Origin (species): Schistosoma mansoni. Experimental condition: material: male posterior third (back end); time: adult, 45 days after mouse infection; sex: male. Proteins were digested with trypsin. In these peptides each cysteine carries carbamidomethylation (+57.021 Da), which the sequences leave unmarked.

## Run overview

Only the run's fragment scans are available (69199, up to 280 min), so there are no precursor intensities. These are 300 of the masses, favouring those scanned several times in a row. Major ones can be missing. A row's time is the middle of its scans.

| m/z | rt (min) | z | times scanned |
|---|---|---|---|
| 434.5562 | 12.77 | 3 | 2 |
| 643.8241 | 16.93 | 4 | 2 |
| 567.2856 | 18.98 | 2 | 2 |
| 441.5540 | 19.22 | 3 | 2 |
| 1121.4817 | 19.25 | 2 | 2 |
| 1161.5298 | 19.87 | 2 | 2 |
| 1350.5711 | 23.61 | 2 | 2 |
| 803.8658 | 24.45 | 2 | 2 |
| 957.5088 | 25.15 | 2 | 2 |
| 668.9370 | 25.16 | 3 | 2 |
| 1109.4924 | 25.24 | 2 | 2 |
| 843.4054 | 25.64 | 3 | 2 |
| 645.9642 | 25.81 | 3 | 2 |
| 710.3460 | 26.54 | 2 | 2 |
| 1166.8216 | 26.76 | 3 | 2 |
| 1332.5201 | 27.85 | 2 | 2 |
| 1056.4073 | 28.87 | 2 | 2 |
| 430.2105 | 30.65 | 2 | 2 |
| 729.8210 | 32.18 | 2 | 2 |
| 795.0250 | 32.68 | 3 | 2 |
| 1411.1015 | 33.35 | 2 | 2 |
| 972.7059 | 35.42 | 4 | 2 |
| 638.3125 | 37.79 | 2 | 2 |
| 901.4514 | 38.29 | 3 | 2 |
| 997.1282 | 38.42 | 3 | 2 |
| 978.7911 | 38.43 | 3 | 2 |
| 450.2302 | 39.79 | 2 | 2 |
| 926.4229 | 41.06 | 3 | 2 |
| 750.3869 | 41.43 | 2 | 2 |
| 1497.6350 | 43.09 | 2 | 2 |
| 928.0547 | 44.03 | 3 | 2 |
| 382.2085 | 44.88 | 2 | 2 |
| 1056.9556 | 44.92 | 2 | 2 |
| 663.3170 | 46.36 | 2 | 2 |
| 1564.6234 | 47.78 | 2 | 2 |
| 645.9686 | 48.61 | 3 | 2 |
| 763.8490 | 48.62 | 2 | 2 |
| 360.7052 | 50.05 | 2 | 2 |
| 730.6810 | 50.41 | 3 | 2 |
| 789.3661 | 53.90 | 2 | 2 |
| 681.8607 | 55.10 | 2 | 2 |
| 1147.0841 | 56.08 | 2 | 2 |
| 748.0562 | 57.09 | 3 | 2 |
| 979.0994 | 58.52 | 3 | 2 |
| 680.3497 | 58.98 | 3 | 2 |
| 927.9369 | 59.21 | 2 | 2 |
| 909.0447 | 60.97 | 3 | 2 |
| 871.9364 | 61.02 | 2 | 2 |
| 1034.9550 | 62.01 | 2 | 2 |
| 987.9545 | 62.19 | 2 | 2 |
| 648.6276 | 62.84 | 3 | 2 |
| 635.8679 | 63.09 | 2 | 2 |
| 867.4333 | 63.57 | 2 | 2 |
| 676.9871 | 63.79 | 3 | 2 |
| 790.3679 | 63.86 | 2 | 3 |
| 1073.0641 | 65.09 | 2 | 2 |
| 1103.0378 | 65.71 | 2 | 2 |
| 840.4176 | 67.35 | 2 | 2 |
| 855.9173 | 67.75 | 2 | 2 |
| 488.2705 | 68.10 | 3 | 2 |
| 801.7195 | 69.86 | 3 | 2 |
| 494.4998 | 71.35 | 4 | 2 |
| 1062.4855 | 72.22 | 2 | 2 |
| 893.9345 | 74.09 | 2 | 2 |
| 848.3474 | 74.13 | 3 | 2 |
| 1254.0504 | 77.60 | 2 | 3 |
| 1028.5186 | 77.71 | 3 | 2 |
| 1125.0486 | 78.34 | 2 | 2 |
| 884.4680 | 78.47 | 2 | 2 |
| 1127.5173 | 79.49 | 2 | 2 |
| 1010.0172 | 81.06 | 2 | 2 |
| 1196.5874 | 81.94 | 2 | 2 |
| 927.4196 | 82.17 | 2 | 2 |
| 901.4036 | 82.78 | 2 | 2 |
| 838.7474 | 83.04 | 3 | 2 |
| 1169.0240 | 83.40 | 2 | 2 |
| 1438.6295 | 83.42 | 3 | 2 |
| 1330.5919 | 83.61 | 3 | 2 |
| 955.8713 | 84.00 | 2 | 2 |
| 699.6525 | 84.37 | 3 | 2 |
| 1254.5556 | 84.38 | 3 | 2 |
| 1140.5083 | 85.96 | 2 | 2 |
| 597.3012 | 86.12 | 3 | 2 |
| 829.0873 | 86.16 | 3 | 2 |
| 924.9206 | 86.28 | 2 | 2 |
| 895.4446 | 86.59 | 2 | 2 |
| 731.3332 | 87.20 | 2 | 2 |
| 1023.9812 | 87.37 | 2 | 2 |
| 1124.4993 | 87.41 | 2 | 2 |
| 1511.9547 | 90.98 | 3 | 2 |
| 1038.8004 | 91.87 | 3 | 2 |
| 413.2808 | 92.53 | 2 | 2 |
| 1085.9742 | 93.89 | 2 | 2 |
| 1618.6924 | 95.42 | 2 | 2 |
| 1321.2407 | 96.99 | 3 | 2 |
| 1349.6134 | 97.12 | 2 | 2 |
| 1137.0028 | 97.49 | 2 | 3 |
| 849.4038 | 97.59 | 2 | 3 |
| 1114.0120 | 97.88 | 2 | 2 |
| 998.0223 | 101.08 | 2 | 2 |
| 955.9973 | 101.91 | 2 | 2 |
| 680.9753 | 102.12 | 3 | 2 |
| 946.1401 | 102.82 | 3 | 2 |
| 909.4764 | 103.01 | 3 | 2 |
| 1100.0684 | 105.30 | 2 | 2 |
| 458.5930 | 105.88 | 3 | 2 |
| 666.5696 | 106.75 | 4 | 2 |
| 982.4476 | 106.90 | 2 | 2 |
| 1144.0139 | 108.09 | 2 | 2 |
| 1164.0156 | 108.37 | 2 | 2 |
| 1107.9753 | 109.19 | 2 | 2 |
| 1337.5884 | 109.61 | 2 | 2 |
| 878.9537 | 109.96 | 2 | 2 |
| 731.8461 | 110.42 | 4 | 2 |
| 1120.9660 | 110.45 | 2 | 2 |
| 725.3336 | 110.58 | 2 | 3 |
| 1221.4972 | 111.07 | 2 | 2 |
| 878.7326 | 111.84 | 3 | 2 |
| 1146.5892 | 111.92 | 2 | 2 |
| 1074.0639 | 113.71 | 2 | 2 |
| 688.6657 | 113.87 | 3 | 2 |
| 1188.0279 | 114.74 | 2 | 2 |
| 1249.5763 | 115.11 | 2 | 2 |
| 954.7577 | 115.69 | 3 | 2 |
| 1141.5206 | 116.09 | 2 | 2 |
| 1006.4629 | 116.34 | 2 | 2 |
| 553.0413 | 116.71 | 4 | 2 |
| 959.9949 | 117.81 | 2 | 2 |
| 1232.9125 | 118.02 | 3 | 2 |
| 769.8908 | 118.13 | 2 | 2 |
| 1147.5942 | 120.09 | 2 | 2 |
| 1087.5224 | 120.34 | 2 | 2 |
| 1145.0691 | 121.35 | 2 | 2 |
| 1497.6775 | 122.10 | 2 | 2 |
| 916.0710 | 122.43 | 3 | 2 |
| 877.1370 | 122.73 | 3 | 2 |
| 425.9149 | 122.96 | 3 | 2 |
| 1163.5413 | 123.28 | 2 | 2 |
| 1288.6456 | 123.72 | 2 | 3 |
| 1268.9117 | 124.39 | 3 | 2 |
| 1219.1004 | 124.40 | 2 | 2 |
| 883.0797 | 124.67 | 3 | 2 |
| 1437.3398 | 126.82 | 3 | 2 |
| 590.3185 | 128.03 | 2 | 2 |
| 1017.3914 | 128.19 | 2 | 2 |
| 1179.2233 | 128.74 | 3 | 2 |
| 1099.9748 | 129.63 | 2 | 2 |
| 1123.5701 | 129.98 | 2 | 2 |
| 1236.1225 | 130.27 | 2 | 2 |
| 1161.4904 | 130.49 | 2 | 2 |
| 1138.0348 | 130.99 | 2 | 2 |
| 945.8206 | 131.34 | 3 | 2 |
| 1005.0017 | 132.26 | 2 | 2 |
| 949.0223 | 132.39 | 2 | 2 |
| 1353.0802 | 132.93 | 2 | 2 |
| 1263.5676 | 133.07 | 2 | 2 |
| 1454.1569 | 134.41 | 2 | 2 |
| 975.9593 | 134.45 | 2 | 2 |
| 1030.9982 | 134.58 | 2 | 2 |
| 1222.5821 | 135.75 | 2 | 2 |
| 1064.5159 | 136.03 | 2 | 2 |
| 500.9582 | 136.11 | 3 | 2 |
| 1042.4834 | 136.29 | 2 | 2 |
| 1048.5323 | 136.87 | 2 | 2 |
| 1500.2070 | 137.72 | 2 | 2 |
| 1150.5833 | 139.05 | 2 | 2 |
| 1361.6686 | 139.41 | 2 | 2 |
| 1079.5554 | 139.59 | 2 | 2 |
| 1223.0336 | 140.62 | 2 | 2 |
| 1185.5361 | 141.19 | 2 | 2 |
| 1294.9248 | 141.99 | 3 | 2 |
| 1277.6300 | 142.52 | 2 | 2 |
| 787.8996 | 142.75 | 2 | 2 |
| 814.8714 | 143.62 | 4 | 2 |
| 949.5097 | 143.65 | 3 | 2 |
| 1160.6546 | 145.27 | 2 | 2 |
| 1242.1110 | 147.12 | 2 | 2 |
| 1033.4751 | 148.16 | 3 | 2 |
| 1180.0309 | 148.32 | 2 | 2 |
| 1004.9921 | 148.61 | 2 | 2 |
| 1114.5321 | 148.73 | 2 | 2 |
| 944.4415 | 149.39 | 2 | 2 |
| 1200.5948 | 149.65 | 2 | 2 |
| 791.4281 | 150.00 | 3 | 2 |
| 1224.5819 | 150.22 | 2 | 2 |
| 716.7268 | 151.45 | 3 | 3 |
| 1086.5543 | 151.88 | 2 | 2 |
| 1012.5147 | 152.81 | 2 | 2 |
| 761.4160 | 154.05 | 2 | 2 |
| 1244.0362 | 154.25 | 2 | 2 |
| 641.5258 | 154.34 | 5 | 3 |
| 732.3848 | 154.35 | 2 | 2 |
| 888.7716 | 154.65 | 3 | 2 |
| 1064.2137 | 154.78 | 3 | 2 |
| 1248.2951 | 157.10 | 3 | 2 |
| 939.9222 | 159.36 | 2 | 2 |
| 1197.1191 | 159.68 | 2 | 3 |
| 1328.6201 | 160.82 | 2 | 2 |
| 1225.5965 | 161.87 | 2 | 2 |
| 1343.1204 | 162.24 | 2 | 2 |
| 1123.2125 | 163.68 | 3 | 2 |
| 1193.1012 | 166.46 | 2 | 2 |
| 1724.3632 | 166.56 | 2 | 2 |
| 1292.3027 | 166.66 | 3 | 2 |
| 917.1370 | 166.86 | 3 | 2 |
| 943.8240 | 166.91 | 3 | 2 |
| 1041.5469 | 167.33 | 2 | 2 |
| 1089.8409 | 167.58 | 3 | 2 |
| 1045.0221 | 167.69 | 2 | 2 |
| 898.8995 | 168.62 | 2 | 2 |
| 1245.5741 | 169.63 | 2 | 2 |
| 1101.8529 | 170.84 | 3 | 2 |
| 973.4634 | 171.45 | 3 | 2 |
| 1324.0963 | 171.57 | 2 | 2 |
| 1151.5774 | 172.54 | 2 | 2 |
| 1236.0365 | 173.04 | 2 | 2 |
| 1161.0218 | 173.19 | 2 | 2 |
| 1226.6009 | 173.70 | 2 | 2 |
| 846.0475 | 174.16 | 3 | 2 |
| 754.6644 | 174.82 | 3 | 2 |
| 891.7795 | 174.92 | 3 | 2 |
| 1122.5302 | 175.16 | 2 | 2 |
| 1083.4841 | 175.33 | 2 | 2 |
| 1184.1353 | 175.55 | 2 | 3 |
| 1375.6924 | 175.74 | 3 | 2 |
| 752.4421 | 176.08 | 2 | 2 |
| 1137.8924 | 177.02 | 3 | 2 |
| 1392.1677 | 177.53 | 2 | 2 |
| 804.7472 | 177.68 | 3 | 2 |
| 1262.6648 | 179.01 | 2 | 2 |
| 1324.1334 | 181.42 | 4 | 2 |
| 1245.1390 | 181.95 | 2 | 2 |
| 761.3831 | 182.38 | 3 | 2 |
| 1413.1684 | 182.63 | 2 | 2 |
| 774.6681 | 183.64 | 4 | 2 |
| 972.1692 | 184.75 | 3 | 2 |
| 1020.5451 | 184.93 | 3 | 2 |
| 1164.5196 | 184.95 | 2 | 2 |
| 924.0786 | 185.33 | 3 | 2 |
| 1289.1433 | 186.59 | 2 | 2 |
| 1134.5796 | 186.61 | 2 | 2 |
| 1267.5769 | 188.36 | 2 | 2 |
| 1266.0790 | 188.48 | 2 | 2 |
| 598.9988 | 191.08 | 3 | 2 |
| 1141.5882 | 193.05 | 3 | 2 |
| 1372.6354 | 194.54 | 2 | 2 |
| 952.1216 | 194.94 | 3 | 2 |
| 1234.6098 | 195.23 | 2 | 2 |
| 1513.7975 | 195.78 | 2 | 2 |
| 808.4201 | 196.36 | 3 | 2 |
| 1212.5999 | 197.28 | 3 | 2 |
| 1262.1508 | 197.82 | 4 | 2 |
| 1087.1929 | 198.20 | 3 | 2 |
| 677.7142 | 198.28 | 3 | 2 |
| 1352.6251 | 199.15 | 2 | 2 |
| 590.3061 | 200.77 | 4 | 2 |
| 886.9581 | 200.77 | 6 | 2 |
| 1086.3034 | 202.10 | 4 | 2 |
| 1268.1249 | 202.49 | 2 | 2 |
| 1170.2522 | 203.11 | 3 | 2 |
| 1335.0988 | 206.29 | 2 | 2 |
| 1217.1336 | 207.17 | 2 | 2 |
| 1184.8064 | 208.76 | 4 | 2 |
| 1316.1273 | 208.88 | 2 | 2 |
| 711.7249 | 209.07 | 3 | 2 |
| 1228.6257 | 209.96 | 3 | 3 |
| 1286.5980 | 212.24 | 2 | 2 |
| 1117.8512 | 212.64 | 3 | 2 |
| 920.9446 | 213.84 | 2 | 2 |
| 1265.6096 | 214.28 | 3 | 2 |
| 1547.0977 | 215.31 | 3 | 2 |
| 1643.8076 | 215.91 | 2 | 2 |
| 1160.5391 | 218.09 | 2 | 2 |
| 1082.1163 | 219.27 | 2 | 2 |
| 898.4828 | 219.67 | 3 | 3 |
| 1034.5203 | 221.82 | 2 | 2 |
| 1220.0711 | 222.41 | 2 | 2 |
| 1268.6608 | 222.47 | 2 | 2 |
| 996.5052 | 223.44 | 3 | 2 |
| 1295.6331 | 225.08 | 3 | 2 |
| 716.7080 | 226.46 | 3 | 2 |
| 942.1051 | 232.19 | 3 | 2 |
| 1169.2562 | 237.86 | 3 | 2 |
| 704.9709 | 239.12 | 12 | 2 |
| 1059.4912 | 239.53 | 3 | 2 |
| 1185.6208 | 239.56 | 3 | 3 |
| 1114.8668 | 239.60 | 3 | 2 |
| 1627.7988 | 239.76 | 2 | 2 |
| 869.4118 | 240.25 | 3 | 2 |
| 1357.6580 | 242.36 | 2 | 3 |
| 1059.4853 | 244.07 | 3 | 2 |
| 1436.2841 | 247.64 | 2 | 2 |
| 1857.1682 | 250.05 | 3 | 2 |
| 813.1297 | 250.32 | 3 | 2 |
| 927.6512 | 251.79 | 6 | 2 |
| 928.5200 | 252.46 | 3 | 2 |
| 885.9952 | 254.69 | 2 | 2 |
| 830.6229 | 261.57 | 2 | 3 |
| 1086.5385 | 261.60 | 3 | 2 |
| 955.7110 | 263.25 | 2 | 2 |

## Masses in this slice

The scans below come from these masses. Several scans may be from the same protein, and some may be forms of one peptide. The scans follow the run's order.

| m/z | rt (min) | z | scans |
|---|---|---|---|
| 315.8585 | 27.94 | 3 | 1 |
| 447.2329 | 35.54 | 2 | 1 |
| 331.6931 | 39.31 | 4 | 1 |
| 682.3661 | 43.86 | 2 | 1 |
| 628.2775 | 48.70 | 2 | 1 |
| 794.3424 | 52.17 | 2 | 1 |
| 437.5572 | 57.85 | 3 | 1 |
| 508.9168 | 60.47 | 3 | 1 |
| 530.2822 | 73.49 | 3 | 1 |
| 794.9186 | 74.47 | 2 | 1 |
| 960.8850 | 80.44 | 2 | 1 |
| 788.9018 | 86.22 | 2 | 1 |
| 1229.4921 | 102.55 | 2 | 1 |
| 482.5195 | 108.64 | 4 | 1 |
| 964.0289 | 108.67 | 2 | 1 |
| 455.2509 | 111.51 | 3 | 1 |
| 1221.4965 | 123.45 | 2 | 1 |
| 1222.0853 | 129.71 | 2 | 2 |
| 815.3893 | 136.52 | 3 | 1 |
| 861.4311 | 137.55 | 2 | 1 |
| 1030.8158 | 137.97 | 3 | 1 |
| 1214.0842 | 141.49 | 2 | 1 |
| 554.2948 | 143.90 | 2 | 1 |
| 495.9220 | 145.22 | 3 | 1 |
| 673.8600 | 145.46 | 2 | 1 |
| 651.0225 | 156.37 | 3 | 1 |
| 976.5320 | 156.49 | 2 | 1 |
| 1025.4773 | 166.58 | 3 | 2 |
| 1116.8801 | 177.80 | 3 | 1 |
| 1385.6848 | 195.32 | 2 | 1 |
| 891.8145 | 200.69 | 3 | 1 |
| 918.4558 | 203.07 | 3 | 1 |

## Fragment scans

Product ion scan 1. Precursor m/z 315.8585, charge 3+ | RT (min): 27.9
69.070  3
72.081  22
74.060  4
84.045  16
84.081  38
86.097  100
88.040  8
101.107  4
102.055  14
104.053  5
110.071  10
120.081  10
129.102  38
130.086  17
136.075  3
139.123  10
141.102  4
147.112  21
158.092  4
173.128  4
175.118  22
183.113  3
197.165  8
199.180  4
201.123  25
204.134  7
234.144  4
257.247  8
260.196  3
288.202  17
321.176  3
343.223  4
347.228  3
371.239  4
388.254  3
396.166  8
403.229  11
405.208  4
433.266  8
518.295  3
Sequence: KILEDSLK
Posterior probability: 0.90
Alternative assignments: -
From: Receptor expression-enhancing protein (A0A3Q0KJR0)
Peak labels: y1^2 74.060 | imm(E-H2O) 84.045 | imm(K-NH3) 84.081 | imm(L/I) 86.097 | imm(D) 88.040 | a1 101.107 | imm(E) 102.055 | y1-H2O 129.102 | y1-NH3 130.086 | y1 147.112 | b4-NH3^2 234.144 | y2 260.196 | y3 347.228

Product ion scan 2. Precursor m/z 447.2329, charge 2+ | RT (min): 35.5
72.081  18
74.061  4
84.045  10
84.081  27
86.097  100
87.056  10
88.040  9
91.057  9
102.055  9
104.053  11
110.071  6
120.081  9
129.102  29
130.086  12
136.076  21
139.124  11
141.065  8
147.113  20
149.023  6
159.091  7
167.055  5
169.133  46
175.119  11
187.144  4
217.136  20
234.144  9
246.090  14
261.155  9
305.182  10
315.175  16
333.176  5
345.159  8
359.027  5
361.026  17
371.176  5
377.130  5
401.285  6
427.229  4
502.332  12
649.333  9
Sequence: LMMNVASK
Posterior probability: 0.98
Alternative assignments: -
From: Calpain (P27730)
Peak labels: imm(V) 72.081 | imm(K-NH3) 84.081 | imm(L/I) 86.097 | imm(N) 87.056 | imm(M) 104.053 | y1-H2O 129.102 | y1-NH3 130.086 | y1 147.113 | a2 217.136 | y2 234.144 | y3 305.182 | int MNV 345.159 | int MMN 377.130 | y6 649.333

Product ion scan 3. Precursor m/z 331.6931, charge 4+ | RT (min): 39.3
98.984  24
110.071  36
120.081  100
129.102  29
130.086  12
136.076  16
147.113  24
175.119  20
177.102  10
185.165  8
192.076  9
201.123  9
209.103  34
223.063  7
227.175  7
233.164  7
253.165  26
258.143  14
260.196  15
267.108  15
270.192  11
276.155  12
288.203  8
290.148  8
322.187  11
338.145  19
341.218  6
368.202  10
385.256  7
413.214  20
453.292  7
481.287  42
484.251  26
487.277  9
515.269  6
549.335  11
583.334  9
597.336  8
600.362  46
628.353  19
Sequence: VIRPNFLAHEK
Posterior probability: 0.99
Alternative assignments: -
From: Receptor expression-enhancing protein (A0A3Q0KJR0)
Peak labels: imm(H) 110.071 | imm(F) 120.081 | y1-H2O 129.102 | y1-NH3 130.086 | y1 147.113 | a2 185.165 | y2-H2O 258.143 | y2 276.155 | int LAH 322.187 | int AHE 338.145 | int RPN 368.202 | y3 413.214 | int IRPN 481.287 | y4 484.251 | int RPNF 515.269 | y5 597.336

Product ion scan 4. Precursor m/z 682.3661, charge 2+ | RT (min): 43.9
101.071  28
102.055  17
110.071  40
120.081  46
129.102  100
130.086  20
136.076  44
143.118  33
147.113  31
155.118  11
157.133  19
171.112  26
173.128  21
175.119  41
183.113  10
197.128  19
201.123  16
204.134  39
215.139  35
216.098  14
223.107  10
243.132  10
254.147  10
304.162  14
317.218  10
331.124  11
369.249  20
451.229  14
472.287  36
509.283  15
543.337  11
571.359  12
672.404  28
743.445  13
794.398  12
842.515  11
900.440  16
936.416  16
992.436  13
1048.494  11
Sequence: KAAEAVSQDFIGK
Posterior probability: 0.90
Alternative assignments: -
From: Receptor expression-enhancing protein (A0A3Q0KJR0)
Peak labels: imm(Q) 101.071 | imm(E) 102.055 | imm(F) 120.081 | y1-H2O 129.102 | y1-NH3 130.086 | y1 147.113 | b2-NH3 183.113 | y2 204.134 | b3-NH3 254.147 | y3 317.218 | int SQD 331.124 | y7 794.398 | b9 900.440

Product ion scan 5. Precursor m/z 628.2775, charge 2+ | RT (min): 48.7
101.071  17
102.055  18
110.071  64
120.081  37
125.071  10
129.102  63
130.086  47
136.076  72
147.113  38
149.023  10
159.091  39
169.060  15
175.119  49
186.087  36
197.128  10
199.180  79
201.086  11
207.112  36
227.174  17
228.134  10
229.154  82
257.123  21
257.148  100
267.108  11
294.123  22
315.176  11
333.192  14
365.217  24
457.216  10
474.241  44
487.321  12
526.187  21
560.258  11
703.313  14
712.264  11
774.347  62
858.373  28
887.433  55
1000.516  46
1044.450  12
Sequence: NPWGDSHEWK
Posterior probability: 0.90
Alternative assignments: -
From: Calpain (P27730)
Peak labels: imm(E) 102.055 | imm(H) 110.071 | y1-H2O 129.102 | y1-NH3 130.086 | y1 147.113 | imm(W) 159.091 | y2 333.192 | y7 858.373 | y8 1044.450

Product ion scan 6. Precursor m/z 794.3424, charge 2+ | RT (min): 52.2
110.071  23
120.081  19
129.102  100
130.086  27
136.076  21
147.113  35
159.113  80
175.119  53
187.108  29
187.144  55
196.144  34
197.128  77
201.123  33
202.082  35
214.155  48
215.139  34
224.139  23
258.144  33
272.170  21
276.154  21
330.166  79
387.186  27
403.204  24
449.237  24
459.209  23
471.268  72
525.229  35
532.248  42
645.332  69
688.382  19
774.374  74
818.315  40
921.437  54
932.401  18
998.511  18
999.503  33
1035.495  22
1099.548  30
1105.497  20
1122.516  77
Sequence: ITVEDPDPDDDDNK
Posterior probability: 0.60
Alternative assignments: -
From: Calpain (P27730), if the peptide is right
Peak labels: y1-H2O 129.102 | y1-NH3 130.086 | y1 147.113 | a2 187.144 | b2-H2O 197.128 | b2 215.139 | y7 818.315

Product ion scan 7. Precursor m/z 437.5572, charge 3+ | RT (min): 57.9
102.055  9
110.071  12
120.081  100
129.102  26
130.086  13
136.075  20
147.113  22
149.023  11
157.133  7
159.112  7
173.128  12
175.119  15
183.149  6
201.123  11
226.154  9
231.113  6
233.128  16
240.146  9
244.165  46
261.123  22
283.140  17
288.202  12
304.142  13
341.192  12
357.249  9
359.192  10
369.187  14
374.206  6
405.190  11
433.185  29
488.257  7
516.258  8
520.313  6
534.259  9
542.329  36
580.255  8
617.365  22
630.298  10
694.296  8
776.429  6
Sequence: RM(+15.99)EFNPYLPK
Posterior probability: 0.99
Alternative assignments: -
From: Calpain (P27730)
Peak labels: imm(E) 102.055 | imm(F) 120.081 | y1-H2O 129.102 | y1-NH3 130.086 | imm(Y) 136.075 | y1 147.113 | y2-H2O 226.154 | int PY-CO 233.128 | b2-CH4SO 240.146 | y2 244.165 | int PY 261.123 | b2 304.142 | y3 357.249 | b3-CH4SO 369.187 | int PYL 374.206 | a3 405.190 | b3 433.185 | b4-CH4SO 516.258 | y4 520.313 | b4 580.255 | y5 617.365 | b5-CH4SO 630.298 | b5 694.296

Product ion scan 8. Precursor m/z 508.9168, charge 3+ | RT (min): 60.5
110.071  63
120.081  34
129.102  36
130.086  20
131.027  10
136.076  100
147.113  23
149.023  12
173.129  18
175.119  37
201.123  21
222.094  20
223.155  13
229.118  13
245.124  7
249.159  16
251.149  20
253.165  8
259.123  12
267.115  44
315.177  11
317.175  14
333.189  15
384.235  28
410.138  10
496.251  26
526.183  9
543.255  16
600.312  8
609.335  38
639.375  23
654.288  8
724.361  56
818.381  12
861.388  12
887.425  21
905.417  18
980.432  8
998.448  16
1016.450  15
Sequence: LRNPWGDSHEWK
Posterior probability: 0.90
Alternative assignments: -
From: Calpain (P27730)
Peak labels: imm(H) 110.071 | y1-H2O 129.102 | y1-NH3 130.086 | y1 147.113 | b2-NH3 253.165 | y2 333.189 | b3 384.235
Likely also present: MYDLYASR (2+), giving y1 175.119 | b3 410.138 | y4 496.251 | y5 609.335 | y6 724.361 | y7 887.425

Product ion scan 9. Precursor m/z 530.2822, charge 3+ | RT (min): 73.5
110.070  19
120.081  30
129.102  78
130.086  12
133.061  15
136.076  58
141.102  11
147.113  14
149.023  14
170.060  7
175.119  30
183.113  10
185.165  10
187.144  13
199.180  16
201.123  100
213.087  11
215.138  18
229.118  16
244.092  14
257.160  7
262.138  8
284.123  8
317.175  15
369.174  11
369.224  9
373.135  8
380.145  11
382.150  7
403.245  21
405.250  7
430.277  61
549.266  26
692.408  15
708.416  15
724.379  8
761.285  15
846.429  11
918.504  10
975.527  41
Sequence: DQELKGPEYVGVVR
Posterior probability: 0.99
Alternative assignments: -
From: Calpain (P27730)
Peak labels: imm(Y) 136.076 | y1 175.119 | b2 244.092 | y2-NH3 257.160 | int GPE 284.123 | b3 373.135 | y4 430.277 | y6 692.408 | y8 918.504 | y9 975.527

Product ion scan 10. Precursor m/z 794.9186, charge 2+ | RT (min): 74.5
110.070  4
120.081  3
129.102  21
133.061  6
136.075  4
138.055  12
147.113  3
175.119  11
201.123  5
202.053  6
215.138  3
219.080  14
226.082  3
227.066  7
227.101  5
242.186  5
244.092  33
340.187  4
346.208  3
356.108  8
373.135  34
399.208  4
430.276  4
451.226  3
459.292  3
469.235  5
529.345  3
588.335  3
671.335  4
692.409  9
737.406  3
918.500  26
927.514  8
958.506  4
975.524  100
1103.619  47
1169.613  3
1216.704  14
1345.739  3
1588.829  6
The same neutral mass as scan 9, in a different charge state. Recurring here: that scan's b2, b3, y1, y4, y6, y8 and y9.
Sequence: DQELKGPEYVGVVR
Posterior probability: 0.99
Alternative assignments: -
From: Calpain (P27730)
Peak labels: imm(Y) 136.075 | y1 175.119 | b2-H2O 226.082 | b2-NH3 227.066 | int PE 227.101 | int LK 242.186 | b2 244.092 | b3-NH3 356.108 | b3 373.135 | y4 430.276 | y5 529.345 | b6 671.335 | y6 692.409 | y13^2 737.406 | y8 918.500 | y9-NH3 958.506 | y9 975.524 | y10 1103.619 | y11 1216.704 | y12 1345.739 | prec 1588.829

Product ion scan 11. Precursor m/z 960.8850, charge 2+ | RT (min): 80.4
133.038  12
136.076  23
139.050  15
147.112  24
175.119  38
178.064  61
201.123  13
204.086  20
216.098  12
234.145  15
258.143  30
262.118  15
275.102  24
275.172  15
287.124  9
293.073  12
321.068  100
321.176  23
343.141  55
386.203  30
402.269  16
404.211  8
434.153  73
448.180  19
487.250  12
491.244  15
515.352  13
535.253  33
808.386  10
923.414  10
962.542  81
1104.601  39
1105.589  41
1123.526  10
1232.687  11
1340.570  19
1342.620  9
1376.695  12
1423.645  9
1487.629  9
Sequence: CCLM(+15.99)GCSIDSSVMEQK
Posterior probability: 0.99
Alternative assignments: -
From: Calpain (P27730)
Peak labels: y1 147.112 | y2-NH3 258.143 | y2 275.172 | a2 293.073 | b2 321.068 | y3-H2O 386.203 | y3 404.211 | b3 434.153 | y4 535.253 | y7 808.386 | y8 923.414 | y10 1123.526 | y12 1340.570 | y13 1487.629

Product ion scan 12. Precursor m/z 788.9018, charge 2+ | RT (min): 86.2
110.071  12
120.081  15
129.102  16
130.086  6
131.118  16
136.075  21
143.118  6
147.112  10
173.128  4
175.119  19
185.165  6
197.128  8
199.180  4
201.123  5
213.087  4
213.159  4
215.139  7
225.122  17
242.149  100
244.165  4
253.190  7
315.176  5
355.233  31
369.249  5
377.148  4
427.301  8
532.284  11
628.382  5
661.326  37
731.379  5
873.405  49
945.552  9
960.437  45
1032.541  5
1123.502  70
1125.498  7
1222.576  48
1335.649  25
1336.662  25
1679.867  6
Sequence: IQIVYSPDENVSGR
Posterior probability: 0.99
Alternative assignments: -
From: Calpain (P27730)
Peak labels: imm(Y) 136.075 | y1 175.119 | int IV-CO 185.165 | int PD 213.087 | int IV 213.159 | b2-NH3 225.122 | b2 242.149 | b3 355.233 | y5 532.284 | y6 661.326 | y8 873.405 | y9 960.437 | y10 1123.502 | y11 1222.576 | y12 1335.649 | y12 isotope 1336.662

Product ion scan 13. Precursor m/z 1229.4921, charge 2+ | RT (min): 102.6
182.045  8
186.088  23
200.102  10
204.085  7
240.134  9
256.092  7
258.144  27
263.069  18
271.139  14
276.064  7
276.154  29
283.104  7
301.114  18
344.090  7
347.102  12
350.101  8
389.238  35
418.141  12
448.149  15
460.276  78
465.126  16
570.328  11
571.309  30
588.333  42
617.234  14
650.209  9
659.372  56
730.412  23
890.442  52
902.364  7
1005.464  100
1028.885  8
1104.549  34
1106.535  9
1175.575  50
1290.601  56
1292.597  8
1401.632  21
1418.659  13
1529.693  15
Sequence: NADM(+15.99)SDDM(+15.99)QQDAVDCAAQALEK
Posterior probability: 0.99
Alternative assignments: -
From: Dynein light chain (G4VB75)
Peak labels: b2 186.088 | int AQ 200.102 | y2-H2O 258.144 | int DM(+15.99) 263.069 | int AAQ 271.139 | int DC 276.064 | y2 276.154 | b3-H2O 283.104 | b3 301.114 | int DCA 347.102 | int DM(+15.99)S 350.101 | y3 389.238 | int DCAA 418.141 | b4 448.149 | y4 460.276 | int DM(+15.99)SD 465.126 | y5-H2O 570.328 | y5-NH3 571.309 | y5 588.333 | b6 650.209 | y6 659.372 | y7 730.412 | y8 890.442 | y9 1005.464 | y11 1175.575 | y12 1290.601 | y13-NH3 1401.632 | y13 1418.659 | y14-NH3 1529.693

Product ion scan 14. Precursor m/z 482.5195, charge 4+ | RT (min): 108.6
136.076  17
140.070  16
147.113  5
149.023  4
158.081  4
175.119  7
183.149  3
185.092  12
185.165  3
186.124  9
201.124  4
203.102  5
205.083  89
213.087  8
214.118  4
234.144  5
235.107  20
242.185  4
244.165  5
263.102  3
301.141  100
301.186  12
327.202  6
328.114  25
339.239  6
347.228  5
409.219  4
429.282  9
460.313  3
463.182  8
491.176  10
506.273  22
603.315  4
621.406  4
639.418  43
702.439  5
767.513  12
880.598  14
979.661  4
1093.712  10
Sequence: ETPDDYLNVLKPIKGPK
Posterior probability: 0.99
Alternative assignments: -
From: Calpain (P27730)
Peak labels: imm(Y) 136.076 | y1 147.113 | a2 203.102 | b2-H2O 213.087 | y2 244.165 | y3 301.186 | int LNV 327.202 | int PDD 328.114 | int LKP 339.239 | y4 429.282 | int PDDY 491.176 | y6 639.418 | y7 767.513 | y8 880.598 | y9 979.661 | y10 1093.712

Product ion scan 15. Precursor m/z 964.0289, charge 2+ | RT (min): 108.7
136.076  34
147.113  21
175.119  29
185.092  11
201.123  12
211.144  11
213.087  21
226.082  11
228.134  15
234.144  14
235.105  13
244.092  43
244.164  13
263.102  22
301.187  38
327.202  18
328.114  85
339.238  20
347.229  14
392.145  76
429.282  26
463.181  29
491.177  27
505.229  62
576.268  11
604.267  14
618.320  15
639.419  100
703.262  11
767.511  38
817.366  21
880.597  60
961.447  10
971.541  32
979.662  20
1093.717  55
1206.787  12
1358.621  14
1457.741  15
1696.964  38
The same neutral mass as scan 14, at another charge and at about the same time. Shared peaks include that scan's y2, y3, y4, y6, y7, y8, y9 and y10.
Sequence: ETPDDYLNVLKPIKGPK
Posterior probability: 0.99
Alternative assignments: -
From: Calpain (P27730)
Peak labels: imm(Y) 136.076 | y1 147.113 | int PI 211.144 | b2-H2O 213.087 | int LN 228.134 | y2 244.164 | y3 301.187 | int LNV 327.202 | int PDD 328.114 | int LKP 339.238 | y4 429.282 | int PDDY 491.177 | y6 639.419 | b6-H2O 703.262 | y7 767.511 | y8 880.597 | y9 979.662 | y10 1093.717 | y11 1206.787 | y15 1696.964

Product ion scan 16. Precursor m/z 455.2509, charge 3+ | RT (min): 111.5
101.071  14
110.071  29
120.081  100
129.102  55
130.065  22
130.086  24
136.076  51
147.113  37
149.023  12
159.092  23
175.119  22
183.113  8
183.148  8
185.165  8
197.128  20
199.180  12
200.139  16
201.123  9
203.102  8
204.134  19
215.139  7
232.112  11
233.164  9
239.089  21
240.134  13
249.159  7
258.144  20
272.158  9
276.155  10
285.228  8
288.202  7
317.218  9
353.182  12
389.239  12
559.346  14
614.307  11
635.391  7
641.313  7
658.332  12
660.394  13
Sequence: QKNWFTGLLEK
Posterior probability: 0.99
Alternative assignments: -
From: Receptor expression-enhancing protein (A0A3Q0KJR0)
Peak labels: a1 101.071 | b2-H2O^2 120.081 | y1-H2O 129.102 | y1-NH3 130.086 | y1 147.113 | imm(W) 159.092 | b2-NH3 240.134 | y2-H2O 258.144 | int TGL 272.158 | y2 276.155 | y3 389.239 | y5 559.346 | y6 660.394

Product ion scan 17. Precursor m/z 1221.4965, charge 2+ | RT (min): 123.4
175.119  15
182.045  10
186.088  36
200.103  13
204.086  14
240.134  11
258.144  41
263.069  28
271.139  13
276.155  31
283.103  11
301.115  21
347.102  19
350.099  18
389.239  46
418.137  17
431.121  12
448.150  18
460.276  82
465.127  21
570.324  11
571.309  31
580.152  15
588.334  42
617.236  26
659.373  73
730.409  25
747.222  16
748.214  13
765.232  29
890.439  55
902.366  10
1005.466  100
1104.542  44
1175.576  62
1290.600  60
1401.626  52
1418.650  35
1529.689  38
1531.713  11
Against scan 13, the neutral mass is about 15.99 Da lighter. Shared peaks include scan 13's y5, y6, y7, y8, y9, y11, y12 and y13.
Sequence: NADM(+15.99)SDDMQQDAVDCAAQALEK
Posterior probability: 0.99
Alternative assignments: -
From: Dynein light chain (G4VB75)
Peak labels: b2 186.088 | int AQ 200.103 | y2-H2O 258.144 | int DM(+15.99) 263.069 | int AAQ 271.139 | y2 276.155 | b3-H2O 283.103 | b3 301.115 | int DCA 347.102 | int DM(+15.99)S 350.099 | y3 389.239 | int DCAA 418.137 | b4-NH3 431.121 | b4 448.150 | y4 460.276 | int DM(+15.99)SD 465.127 | y5-H2O 570.324 | y5-NH3 571.309 | y5 588.334 | y6 659.373 | y7 730.409 | b7-H2O 747.222 | b7-NH3 748.214 | b7 765.232 | y8 890.439 | y9 1005.466 | y10 1104.542 | y11 1175.576 | y12 1290.600 | y13-NH3 1401.626 | y13 1418.650 | y14-NH3 1529.689

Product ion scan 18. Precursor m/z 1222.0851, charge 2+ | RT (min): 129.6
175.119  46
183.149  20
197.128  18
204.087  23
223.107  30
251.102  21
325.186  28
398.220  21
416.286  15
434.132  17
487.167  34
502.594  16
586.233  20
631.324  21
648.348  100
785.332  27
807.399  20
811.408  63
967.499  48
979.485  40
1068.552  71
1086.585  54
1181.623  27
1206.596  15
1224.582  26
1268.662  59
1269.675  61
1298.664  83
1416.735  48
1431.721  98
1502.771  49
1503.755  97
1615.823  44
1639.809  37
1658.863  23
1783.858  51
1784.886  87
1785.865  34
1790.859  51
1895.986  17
Sequence: M(+15.99)DNGLIGSHAYSLTGVYPVNYR
Posterior probability: 0.99
Alternative assignments: -
From: Calpain (P27730)
Peak labels: y1 175.119 | int PV 197.128 | int YS-CO 223.107 | int YS 251.102 | b4 434.132 | y5-NH3 631.324 | y5 648.348 | y6 811.408 | y8 967.499 | y9 1068.552 | y10 1181.623 | y11 1268.662 | y11 isotope 1269.675 | y12 1431.721 | y13 1502.771 | y14 1639.809 | y16 1783.858

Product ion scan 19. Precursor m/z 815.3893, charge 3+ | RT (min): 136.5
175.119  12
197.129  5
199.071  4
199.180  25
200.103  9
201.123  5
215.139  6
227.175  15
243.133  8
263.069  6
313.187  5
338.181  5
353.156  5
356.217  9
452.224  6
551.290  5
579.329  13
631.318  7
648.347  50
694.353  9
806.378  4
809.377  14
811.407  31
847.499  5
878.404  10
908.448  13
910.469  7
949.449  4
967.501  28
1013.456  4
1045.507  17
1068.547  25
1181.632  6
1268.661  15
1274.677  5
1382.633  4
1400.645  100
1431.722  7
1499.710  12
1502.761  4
Compared with scan 18, this peptide measures about 0.99 Da heavier. Shared peaks include scan 18's y5, y6, y8, y9, y10, y11, y12 and y13.
Sequence: M(+15.99)DN(+0.98)GLIGSHAYSLTGVYPVNYR
Posterior probability: 0.85
Alternative assignments: -
From: Calpain (P27730)
Peak labels: y1 175.119 | int PV 197.129 | b2-CH4SO 199.071 | int LI-CO 199.180 | int SL 201.123 | int LT 215.139 | int LI 227.175 | b2 263.069 | y2 338.181 | int GSHA 353.156 | y3 452.224 | y4 551.290 | y5-NH3 631.318 | y5 648.347 | prec-H2O^3 809.377 | y6 811.407 | b9-CH4SO 878.404 | y7 910.469 | y8 967.501 | y9 1068.547 | y10 1181.632 | y11 1268.661 | y12 1431.722 | y13 1502.761

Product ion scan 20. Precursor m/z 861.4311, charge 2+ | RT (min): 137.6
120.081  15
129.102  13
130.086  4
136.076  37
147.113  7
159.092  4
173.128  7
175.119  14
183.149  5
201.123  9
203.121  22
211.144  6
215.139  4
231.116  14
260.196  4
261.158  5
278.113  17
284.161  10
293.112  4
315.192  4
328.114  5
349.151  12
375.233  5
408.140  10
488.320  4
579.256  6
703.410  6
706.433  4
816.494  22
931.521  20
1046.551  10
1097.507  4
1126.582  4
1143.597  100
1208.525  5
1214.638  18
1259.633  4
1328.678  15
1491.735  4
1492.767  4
Sequence: MVYNAPDDLNTLLSR
Posterior probability: 0.99
Alternative assignments: -
From: Calpain (P27730)
Peak labels: imm(Y) 136.076 | int LS-CO 173.128 | y1 175.119 | int LS 201.123 | a2 203.121 | int TL 215.139 | b2 231.116 | int YN 278.113 | int PDD 328.114 | int YNA 349.151 | y3 375.233 | y4 488.320 | b5 579.256 | y6 703.410 | y7 816.494 | y8 931.521 | y9 1046.551 | y10-NH3 1126.582 | y10 1143.597 | y11 1214.638 | y12 1328.678 | y13 1491.735

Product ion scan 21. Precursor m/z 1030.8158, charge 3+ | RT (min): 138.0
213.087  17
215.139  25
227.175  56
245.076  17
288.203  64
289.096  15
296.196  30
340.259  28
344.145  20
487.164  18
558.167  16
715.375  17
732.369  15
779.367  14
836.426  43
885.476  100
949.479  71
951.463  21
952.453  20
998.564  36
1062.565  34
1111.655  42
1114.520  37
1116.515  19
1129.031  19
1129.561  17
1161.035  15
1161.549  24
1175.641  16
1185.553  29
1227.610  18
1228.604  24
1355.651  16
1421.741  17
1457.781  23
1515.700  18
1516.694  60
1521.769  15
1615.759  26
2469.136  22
Sequence: ITVEDPDPDDDDNKCSVLIGLM(+15.99)QTDIR
Posterior probability: 0.90
Alternative assignments: -
From: Calpain (P27730)
Peak labels: b2 215.139 | y2 288.203 | b3-H2O 296.196 | int VED 344.145 | int PDDDD 558.167 | y6-CH4SO 715.375 | y6 779.367 | y8-CH4SO 885.476 | y8 949.479 | y9-CH4SO 998.564 | y9 1062.565 | y20-CH4SO^2 1129.031 | y20^2 1161.035 | y10 1175.641 | y13-CH4SO 1457.781 | y13 1521.769 | y22-CH4SO 2469.136

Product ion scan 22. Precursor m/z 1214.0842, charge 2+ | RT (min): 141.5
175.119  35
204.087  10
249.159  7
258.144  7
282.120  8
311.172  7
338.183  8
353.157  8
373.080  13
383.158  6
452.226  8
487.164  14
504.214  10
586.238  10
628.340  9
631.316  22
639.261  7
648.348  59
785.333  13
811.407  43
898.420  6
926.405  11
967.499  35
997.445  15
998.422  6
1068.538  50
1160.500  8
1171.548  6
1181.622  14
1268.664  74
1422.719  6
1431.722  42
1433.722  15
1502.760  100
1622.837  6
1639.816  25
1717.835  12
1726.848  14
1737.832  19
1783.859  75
Relative to scan 18, the neutral mass is about 16.00 Da lighter. The peaks in common include that scan's y8, y9, y10, y11, y12, y13, y14 and y16.
Sequence: MDNGLIGSHAYSLTGVYPVNYR
Posterior probability: 0.90
Alternative assignments: -
From: Calpain (P27730)
Peak labels: y1 175.119 | int IGS 258.144 | int GSH 282.120 | int PVN 311.172 | y2 338.183 | int GSHA 353.157 | y3 452.226 | y5-NH3 631.316 | y5 648.348 | y6 811.407 | y8 967.499 | y9 1068.538 | y10 1181.622 | y11 1268.664 | y12 1431.722 | y13 1502.760 | y14 1639.816 | y15 1726.848 | y16 1783.859

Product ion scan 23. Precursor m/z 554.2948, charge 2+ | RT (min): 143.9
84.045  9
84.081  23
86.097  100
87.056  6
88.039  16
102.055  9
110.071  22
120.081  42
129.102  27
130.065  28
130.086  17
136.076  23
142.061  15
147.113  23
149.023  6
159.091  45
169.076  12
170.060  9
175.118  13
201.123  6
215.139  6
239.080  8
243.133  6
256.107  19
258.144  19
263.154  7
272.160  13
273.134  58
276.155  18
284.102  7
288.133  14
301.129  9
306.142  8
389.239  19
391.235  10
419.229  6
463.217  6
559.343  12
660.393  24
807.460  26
Relative to scan 16, this peptide measures about 256.16 Da lighter. Recurring here: scan 16's y1, y2, y3, y5 and y6.
Sequence: NWFTGLLEK
Posterior probability: 0.99
Alternative assignments: -
From: Receptor expression-enhancing protein (A0A3Q0KJR0)
Peak labels: imm(E-H2O) 84.045 | imm(K-NH3) 84.081 | imm(L/I) 86.097 | a1 87.056 | imm(E) 102.055 | imm(F) 120.081 | y1-H2O 129.102 | y1-NH3 130.086 | y1 147.113 | imm(W) 159.091 | int LE-CO 215.139 | int LE 243.133 | y2-H2O 258.144 | int TGL 272.160 | a2 273.134 | y2 276.155 | b2-NH3 284.102 | int FTG-H2O 288.133 | b2 301.129 | int FTG 306.142 | y3 389.239 | int FTGL 419.229 | y5 559.343 | y6 660.393 | y7 807.460

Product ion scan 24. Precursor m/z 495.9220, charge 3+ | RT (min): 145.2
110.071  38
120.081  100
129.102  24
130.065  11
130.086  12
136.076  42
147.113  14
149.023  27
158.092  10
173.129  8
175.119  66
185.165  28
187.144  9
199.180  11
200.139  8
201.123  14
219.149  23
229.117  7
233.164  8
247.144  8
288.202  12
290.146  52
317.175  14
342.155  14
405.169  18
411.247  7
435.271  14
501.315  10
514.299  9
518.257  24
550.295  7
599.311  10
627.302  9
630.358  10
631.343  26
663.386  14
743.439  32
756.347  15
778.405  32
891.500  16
Sequence: FGHWVEVLIDDR
Posterior probability: 0.99
Alternative assignments: -
From: Calpain (P27730)
Peak labels: imm(H) 110.071 | imm(F) 120.081 | y1-NH3 158.092 | y1 175.119 | int VE-CO 201.123 | int VE 229.117 | y2 290.146 | b3 342.155 | y3 405.169 | y4 518.257 | a5 599.311 | b5 627.302 | y5 631.343 | b6 756.347

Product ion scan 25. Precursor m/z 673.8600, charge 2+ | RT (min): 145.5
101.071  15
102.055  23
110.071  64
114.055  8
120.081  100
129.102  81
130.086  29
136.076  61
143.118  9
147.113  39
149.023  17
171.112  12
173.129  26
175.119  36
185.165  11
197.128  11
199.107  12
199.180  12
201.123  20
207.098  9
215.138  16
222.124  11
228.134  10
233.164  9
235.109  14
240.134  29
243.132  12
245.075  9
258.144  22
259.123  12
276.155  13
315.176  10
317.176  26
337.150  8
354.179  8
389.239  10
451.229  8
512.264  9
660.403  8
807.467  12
Compared with scan 16, the neutral mass is about 17.03 Da lighter. Shared peaks include that scan's y1, y2, y3 and y6.
Sequence: (-17.03)-QKNWFTGLLEK
Posterior probability: 0.99
Alternative assignments: -
From: Receptor expression-enhancing protein (A0A3Q0KJR0)
Peak labels: imm(Q) 101.071 | imm(E) 102.055 | imm(F) 120.081 | y1-H2O 129.102 | y1-NH3 130.086 | y1 147.113 | b2-H2O 222.124 | b2 240.134 | y2-H2O 258.144 | y2 276.155 | b3-NH3 337.150 | b3 354.179 | y3 389.239 | y6 660.403 | y7 807.467

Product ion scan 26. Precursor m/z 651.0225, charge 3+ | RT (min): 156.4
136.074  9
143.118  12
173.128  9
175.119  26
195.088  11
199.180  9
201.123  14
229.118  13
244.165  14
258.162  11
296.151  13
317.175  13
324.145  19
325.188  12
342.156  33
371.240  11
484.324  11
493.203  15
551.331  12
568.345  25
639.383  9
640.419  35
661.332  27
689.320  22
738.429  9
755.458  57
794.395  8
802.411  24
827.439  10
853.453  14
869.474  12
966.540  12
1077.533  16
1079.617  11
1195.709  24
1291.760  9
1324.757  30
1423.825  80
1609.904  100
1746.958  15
Against scan 24, the neutral mass is about 465.30 Da heavier. The peaks in common include that scan's b3 and y1. Shifted by that mass: that scan's y2 to 755.458 (y6 here).
Sequence: FGHWVEVLIDDRLPVR
Posterior probability: 0.99
Alternative assignments: -
From: Calpain (P27730)
Peak labels: y1 175.119 | int GH 195.088 | int VE-CO 201.123 | int VE 229.118 | b3-H2O 324.145 | b3 342.156 | y3 371.240 | y4 484.324 | y5 640.419 | y6-NH3 738.429 | y6 755.458 | y7-NH3 853.453 | y8-NH3 966.540 | y9-NH3 1079.617 | y10 1195.709 | y11 1324.757 | y12 1423.825 | y13 1609.904 | y14 1746.958

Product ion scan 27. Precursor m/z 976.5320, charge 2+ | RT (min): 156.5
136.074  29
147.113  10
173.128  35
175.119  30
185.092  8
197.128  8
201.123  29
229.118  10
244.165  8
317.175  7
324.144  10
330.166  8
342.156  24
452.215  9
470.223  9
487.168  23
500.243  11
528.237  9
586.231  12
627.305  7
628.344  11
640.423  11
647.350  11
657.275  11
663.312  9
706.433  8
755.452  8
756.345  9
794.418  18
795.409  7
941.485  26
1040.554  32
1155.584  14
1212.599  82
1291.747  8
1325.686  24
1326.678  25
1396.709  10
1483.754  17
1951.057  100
Sequence: FGHWVEVLIDDRLPVR picked at isotope +1
Posterior probability: 0.90
Alternative assignments: -
From: Calpain (P27730)
Peak labels: y1 175.119 | b3-H2O 324.144 | b3 342.156 | a4 500.243 | b4 528.237 | b5 627.305 | y5 640.423 | y6 755.452 | b6 756.345 | prec 1951.057

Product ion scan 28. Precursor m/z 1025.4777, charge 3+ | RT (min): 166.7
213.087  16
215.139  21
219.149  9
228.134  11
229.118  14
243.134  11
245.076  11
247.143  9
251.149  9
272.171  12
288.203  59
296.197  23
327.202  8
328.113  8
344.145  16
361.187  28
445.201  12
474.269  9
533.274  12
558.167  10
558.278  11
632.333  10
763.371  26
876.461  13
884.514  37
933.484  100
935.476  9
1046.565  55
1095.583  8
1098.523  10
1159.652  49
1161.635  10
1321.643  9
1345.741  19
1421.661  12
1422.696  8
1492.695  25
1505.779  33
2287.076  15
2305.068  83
Against scan 21, the neutral mass is about 16.01 Da lighter. Recurring here: scan 21's b2 and y2. Moved by the same mass: that scan's y6 to 763.371, y8 to 933.484, y9 to 1046.565, y10 to 1159.652, y13 to 1505.779.
Sequence: ITVEDPDPDDDDNKCSVLIGLMQTDIR
Posterior probability: 0.90
Alternative assignments: -
From: Calpain (P27730)
Peak labels: int DP 213.087 | b2 215.139 | int VE 229.118 | int ED 245.076 | y2 288.203 | b3-H2O 296.197 | int DPD 328.113 | int VED 344.145 | int PDDDD 558.167 | b5 558.278 | y5 632.333 | y6 763.371 | y7 876.461 | y8 933.484 | y9 1046.565 | y10 1159.652 | y12 1345.741 | y25-H2O^2 1421.661 | y13 1505.779 | y20-H2O 2287.076 | y20 2305.068

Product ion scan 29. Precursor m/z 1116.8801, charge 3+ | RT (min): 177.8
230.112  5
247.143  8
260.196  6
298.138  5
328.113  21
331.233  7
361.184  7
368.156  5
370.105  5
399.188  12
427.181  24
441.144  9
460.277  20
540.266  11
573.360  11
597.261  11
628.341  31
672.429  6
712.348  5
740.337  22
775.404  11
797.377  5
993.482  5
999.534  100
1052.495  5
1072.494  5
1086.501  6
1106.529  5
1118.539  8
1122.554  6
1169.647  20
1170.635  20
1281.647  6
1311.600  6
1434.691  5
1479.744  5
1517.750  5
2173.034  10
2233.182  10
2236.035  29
Sequence: VFSQTSITEQELDEDNTNQGLPDDVIEALK
Posterior probability: 0.90
Alternative assignments: -
From: Calpain (P27730)
Peak labels: b2 247.143 | y2 260.196 | int PDD 328.113 | y3 331.233 | int PDDV 427.181 | y4 460.277 | int PDDVI 540.266 | y5 573.360 | y6 672.429 | b9 993.482 | y9 999.534 | y11 1169.647

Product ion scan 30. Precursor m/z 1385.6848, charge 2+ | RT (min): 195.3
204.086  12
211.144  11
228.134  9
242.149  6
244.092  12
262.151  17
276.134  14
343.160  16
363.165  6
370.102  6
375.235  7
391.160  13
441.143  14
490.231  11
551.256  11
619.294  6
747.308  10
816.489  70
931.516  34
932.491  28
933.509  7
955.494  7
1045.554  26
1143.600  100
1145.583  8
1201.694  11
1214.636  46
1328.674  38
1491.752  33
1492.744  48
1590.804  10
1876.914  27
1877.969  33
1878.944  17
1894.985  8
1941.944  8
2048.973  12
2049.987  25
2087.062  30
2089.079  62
Sequence: VGADFQPIGFM(+15.99)VYNAPDDLNTLLSR picked at isotope +1
Posterior probability: 0.95
Alternative assignments: -
From: Calpain (P27730)
Peak labels: int PI 211.144 | b3 228.134 | int GAD 244.092 | y2 262.151 | int FQ 276.134 | b4 343.160 | y3 375.235 | int DFQ 391.160 | b5 490.231 | y7 816.489 | y8 931.516 | y10 1143.600 | y11 1214.636 | y12 1328.674 | y13 1491.752 | y13 isotope 1492.744 | y14 1590.804 | y17 1941.944 | b19-H2O 2048.973 | b19-H2O isotope 2049.987

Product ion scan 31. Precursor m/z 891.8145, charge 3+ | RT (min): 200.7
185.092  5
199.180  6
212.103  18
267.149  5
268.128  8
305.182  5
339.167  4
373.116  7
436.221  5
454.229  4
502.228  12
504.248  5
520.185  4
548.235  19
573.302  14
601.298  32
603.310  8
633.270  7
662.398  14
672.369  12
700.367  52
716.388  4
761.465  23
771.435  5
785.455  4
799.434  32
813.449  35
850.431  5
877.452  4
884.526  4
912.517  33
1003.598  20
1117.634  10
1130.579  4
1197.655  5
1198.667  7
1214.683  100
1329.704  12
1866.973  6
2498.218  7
Sequence: VPPGSYVVIPSTFDPNIEVNFILR
Posterior probability: 0.90
Alternative assignments: -
From: Calpain (P27730)
Peak labels: int PS 185.092 | int PN 212.103 | int PPGS 339.167 | int PNIE 454.229 | int PPGSY 502.228 | int PGSYV 504.248 | int PSTFD 548.235 | a6 573.302 | b6 601.298 | int PGSYVV 603.310 | y5 662.398 | a7 672.369 | b7 700.367 | y6 761.465 | a8 771.435 | b8 799.434 | a9 884.526 | b9 912.517 | y8 1003.598 | y9 1117.634 | b12 1197.655 | b12 isotope 1198.667 | y10 1214.683 | y11 1329.704

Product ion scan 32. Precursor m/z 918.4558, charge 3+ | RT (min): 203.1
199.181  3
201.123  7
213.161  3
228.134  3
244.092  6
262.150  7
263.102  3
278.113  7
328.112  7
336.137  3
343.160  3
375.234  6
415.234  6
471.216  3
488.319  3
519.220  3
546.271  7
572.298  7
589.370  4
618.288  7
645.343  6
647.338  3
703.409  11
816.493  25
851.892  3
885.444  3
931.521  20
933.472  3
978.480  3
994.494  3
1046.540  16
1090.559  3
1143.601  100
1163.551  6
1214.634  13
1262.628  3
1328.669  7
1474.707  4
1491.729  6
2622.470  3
Relative to scan 20, this peptide measures about 1031.50 Da heavier. Recurring here: that scan's y6, y7, y8, y9, y10, y11, y12 and y13. Shifted by that mass: scan 20's b2 to 1262.628 (b12 here).
Sequence: VGADFQPIGFMVYNAPDDLNTLLSR
Posterior probability: 0.99
Alternative assignments: -
From: Calpain (P27730)
Peak labels: int LS 201.123 | b3 228.134 | int GAD 244.092 | y2 262.150 | int DF 263.102 | int YN 278.113 | int PDD 328.112 | int GFM 336.137 | b4 343.160 | y3 375.234 | int PIGF 415.234 | y4 488.319 | int PIGFM 546.271 | y10^2 572.298 | y5 589.370 | b6 618.288 | int PIGFMV 645.343 | y6 703.409 | y7 816.493 | b9 885.444 | y8 931.521 | y9 1046.540 | y10 1143.601 | b11 1163.551 | y11 1214.634 | b12 1262.628 | y12 1328.669 | y13-NH3 1474.707 | y13 1491.729

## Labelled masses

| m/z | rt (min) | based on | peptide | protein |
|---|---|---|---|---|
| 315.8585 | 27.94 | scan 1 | KILEDSLK | Receptor expression-enhancing protein (A0A3Q0KJR0) |
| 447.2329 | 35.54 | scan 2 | LMMNVASK | Calpain (P27730) |
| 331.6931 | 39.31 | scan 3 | VIRPNFLAHEK | Receptor expression-enhancing protein (A0A3Q0KJR0) |
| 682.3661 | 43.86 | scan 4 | KAAEAVSQDFIGK | Receptor expression-enhancing protein (A0A3Q0KJR0) |
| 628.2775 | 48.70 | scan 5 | NPWGDSHEWK | Calpain (P27730) |
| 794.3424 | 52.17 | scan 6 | ITVEDPDPDDDDNK (uncertain) | Calpain (P27730), if the peptide is right |
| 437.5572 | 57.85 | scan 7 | RM(+15.99)EFNPYLPK | Calpain (P27730) |
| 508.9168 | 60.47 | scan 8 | LRNPWGDSHEWK | Calpain (P27730) |
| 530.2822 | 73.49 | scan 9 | DQELKGPEYVGVVR | Calpain (P27730) |
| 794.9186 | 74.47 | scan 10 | DQELKGPEYVGVVR | Calpain (P27730) |
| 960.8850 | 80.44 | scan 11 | CCLM(+15.99)GCSIDSSVMEQK | Calpain (P27730) |
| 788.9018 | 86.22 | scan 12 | IQIVYSPDENVSGR | Calpain (P27730) |
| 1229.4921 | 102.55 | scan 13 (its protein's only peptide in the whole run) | NADM(+15.99)SDDM(+15.99)QQDAVDCAAQALEK | Dynein light chain (G4VB75) (rests on one peptide) |
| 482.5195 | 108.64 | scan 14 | ETPDDYLNVLKPIKGPK | Calpain (P27730) |
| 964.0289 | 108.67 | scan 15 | ETPDDYLNVLKPIKGPK | Calpain (P27730) |
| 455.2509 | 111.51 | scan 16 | QKNWFTGLLEK | Receptor expression-enhancing protein (A0A3Q0KJR0) |
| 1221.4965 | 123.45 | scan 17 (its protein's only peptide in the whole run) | NADM(+15.99)SDDMQQDAVDCAAQALEK | Dynein light chain (G4VB75) (rests on one peptide) |
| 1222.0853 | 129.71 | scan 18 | M(+15.99)DNGLIGSHAYSLTGVYPVNYR | Calpain (P27730) |
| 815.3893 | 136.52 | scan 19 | M(+15.99)DN(+0.98)GLIGSHAYSLTGVYPVNYR | Calpain (P27730) |
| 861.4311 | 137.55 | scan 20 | MVYNAPDDLNTLLSR | Calpain (P27730) |
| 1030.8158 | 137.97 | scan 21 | ITVEDPDPDDDDNKCSVLIGLM(+15.99)QTDIR | Calpain (P27730) |
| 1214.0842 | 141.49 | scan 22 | MDNGLIGSHAYSLTGVYPVNYR | Calpain (P27730) |
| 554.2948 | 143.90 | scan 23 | NWFTGLLEK | Receptor expression-enhancing protein (A0A3Q0KJR0) |
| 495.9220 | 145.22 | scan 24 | FGHWVEVLIDDR | Calpain (P27730) |
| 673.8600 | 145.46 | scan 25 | (-17.03)-QKNWFTGLLEK | Receptor expression-enhancing protein (A0A3Q0KJR0) |
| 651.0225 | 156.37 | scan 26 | FGHWVEVLIDDRLPVR | Calpain (P27730) |
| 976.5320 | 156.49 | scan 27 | FGHWVEVLIDDRLPVR picked at isotope +1 | Calpain (P27730) |
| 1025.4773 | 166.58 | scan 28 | ITVEDPDPDDDDNKCSVLIGLMQTDIR | Calpain (P27730) |
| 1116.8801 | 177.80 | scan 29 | VFSQTSITEQELDEDNTNQGLPDDVIEALK | Calpain (P27730) |
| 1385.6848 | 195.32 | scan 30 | VGADFQPIGFM(+15.99)VYNAPDDLNTLLSR picked at isotope +1 | Calpain (P27730) |
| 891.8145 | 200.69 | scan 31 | VPPGSYVVIPSTFDPNIEVNFILR | Calpain (P27730) |
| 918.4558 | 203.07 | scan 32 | VGADFQPIGFMVYNAPDDLNTLLSR | Calpain (P27730) |

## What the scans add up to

- Scans 1, 3, 4, 16, 23 and 25: 5 peptides of Receptor expression-enhancing protein (A0A3Q0KJR0). These scans cover residues 9-27, 142-152 and 175-187 of its 189 residues.
- Scans 2, 5, 7, 8, 9, 10, 11, 12, 14, 15, 18, 19, 20, 21, 22, 24, 26, 27, 28, 29, 30, 31 and 32: 16 peptides of Calpain (P27730). These scans cover residues 4-17, 39-65, 77-84, 177-190, 196-211, 289-326, 335-346, 446-472, 475-499 and 525-578 of its 758 residues. Scan 6 may belong here too.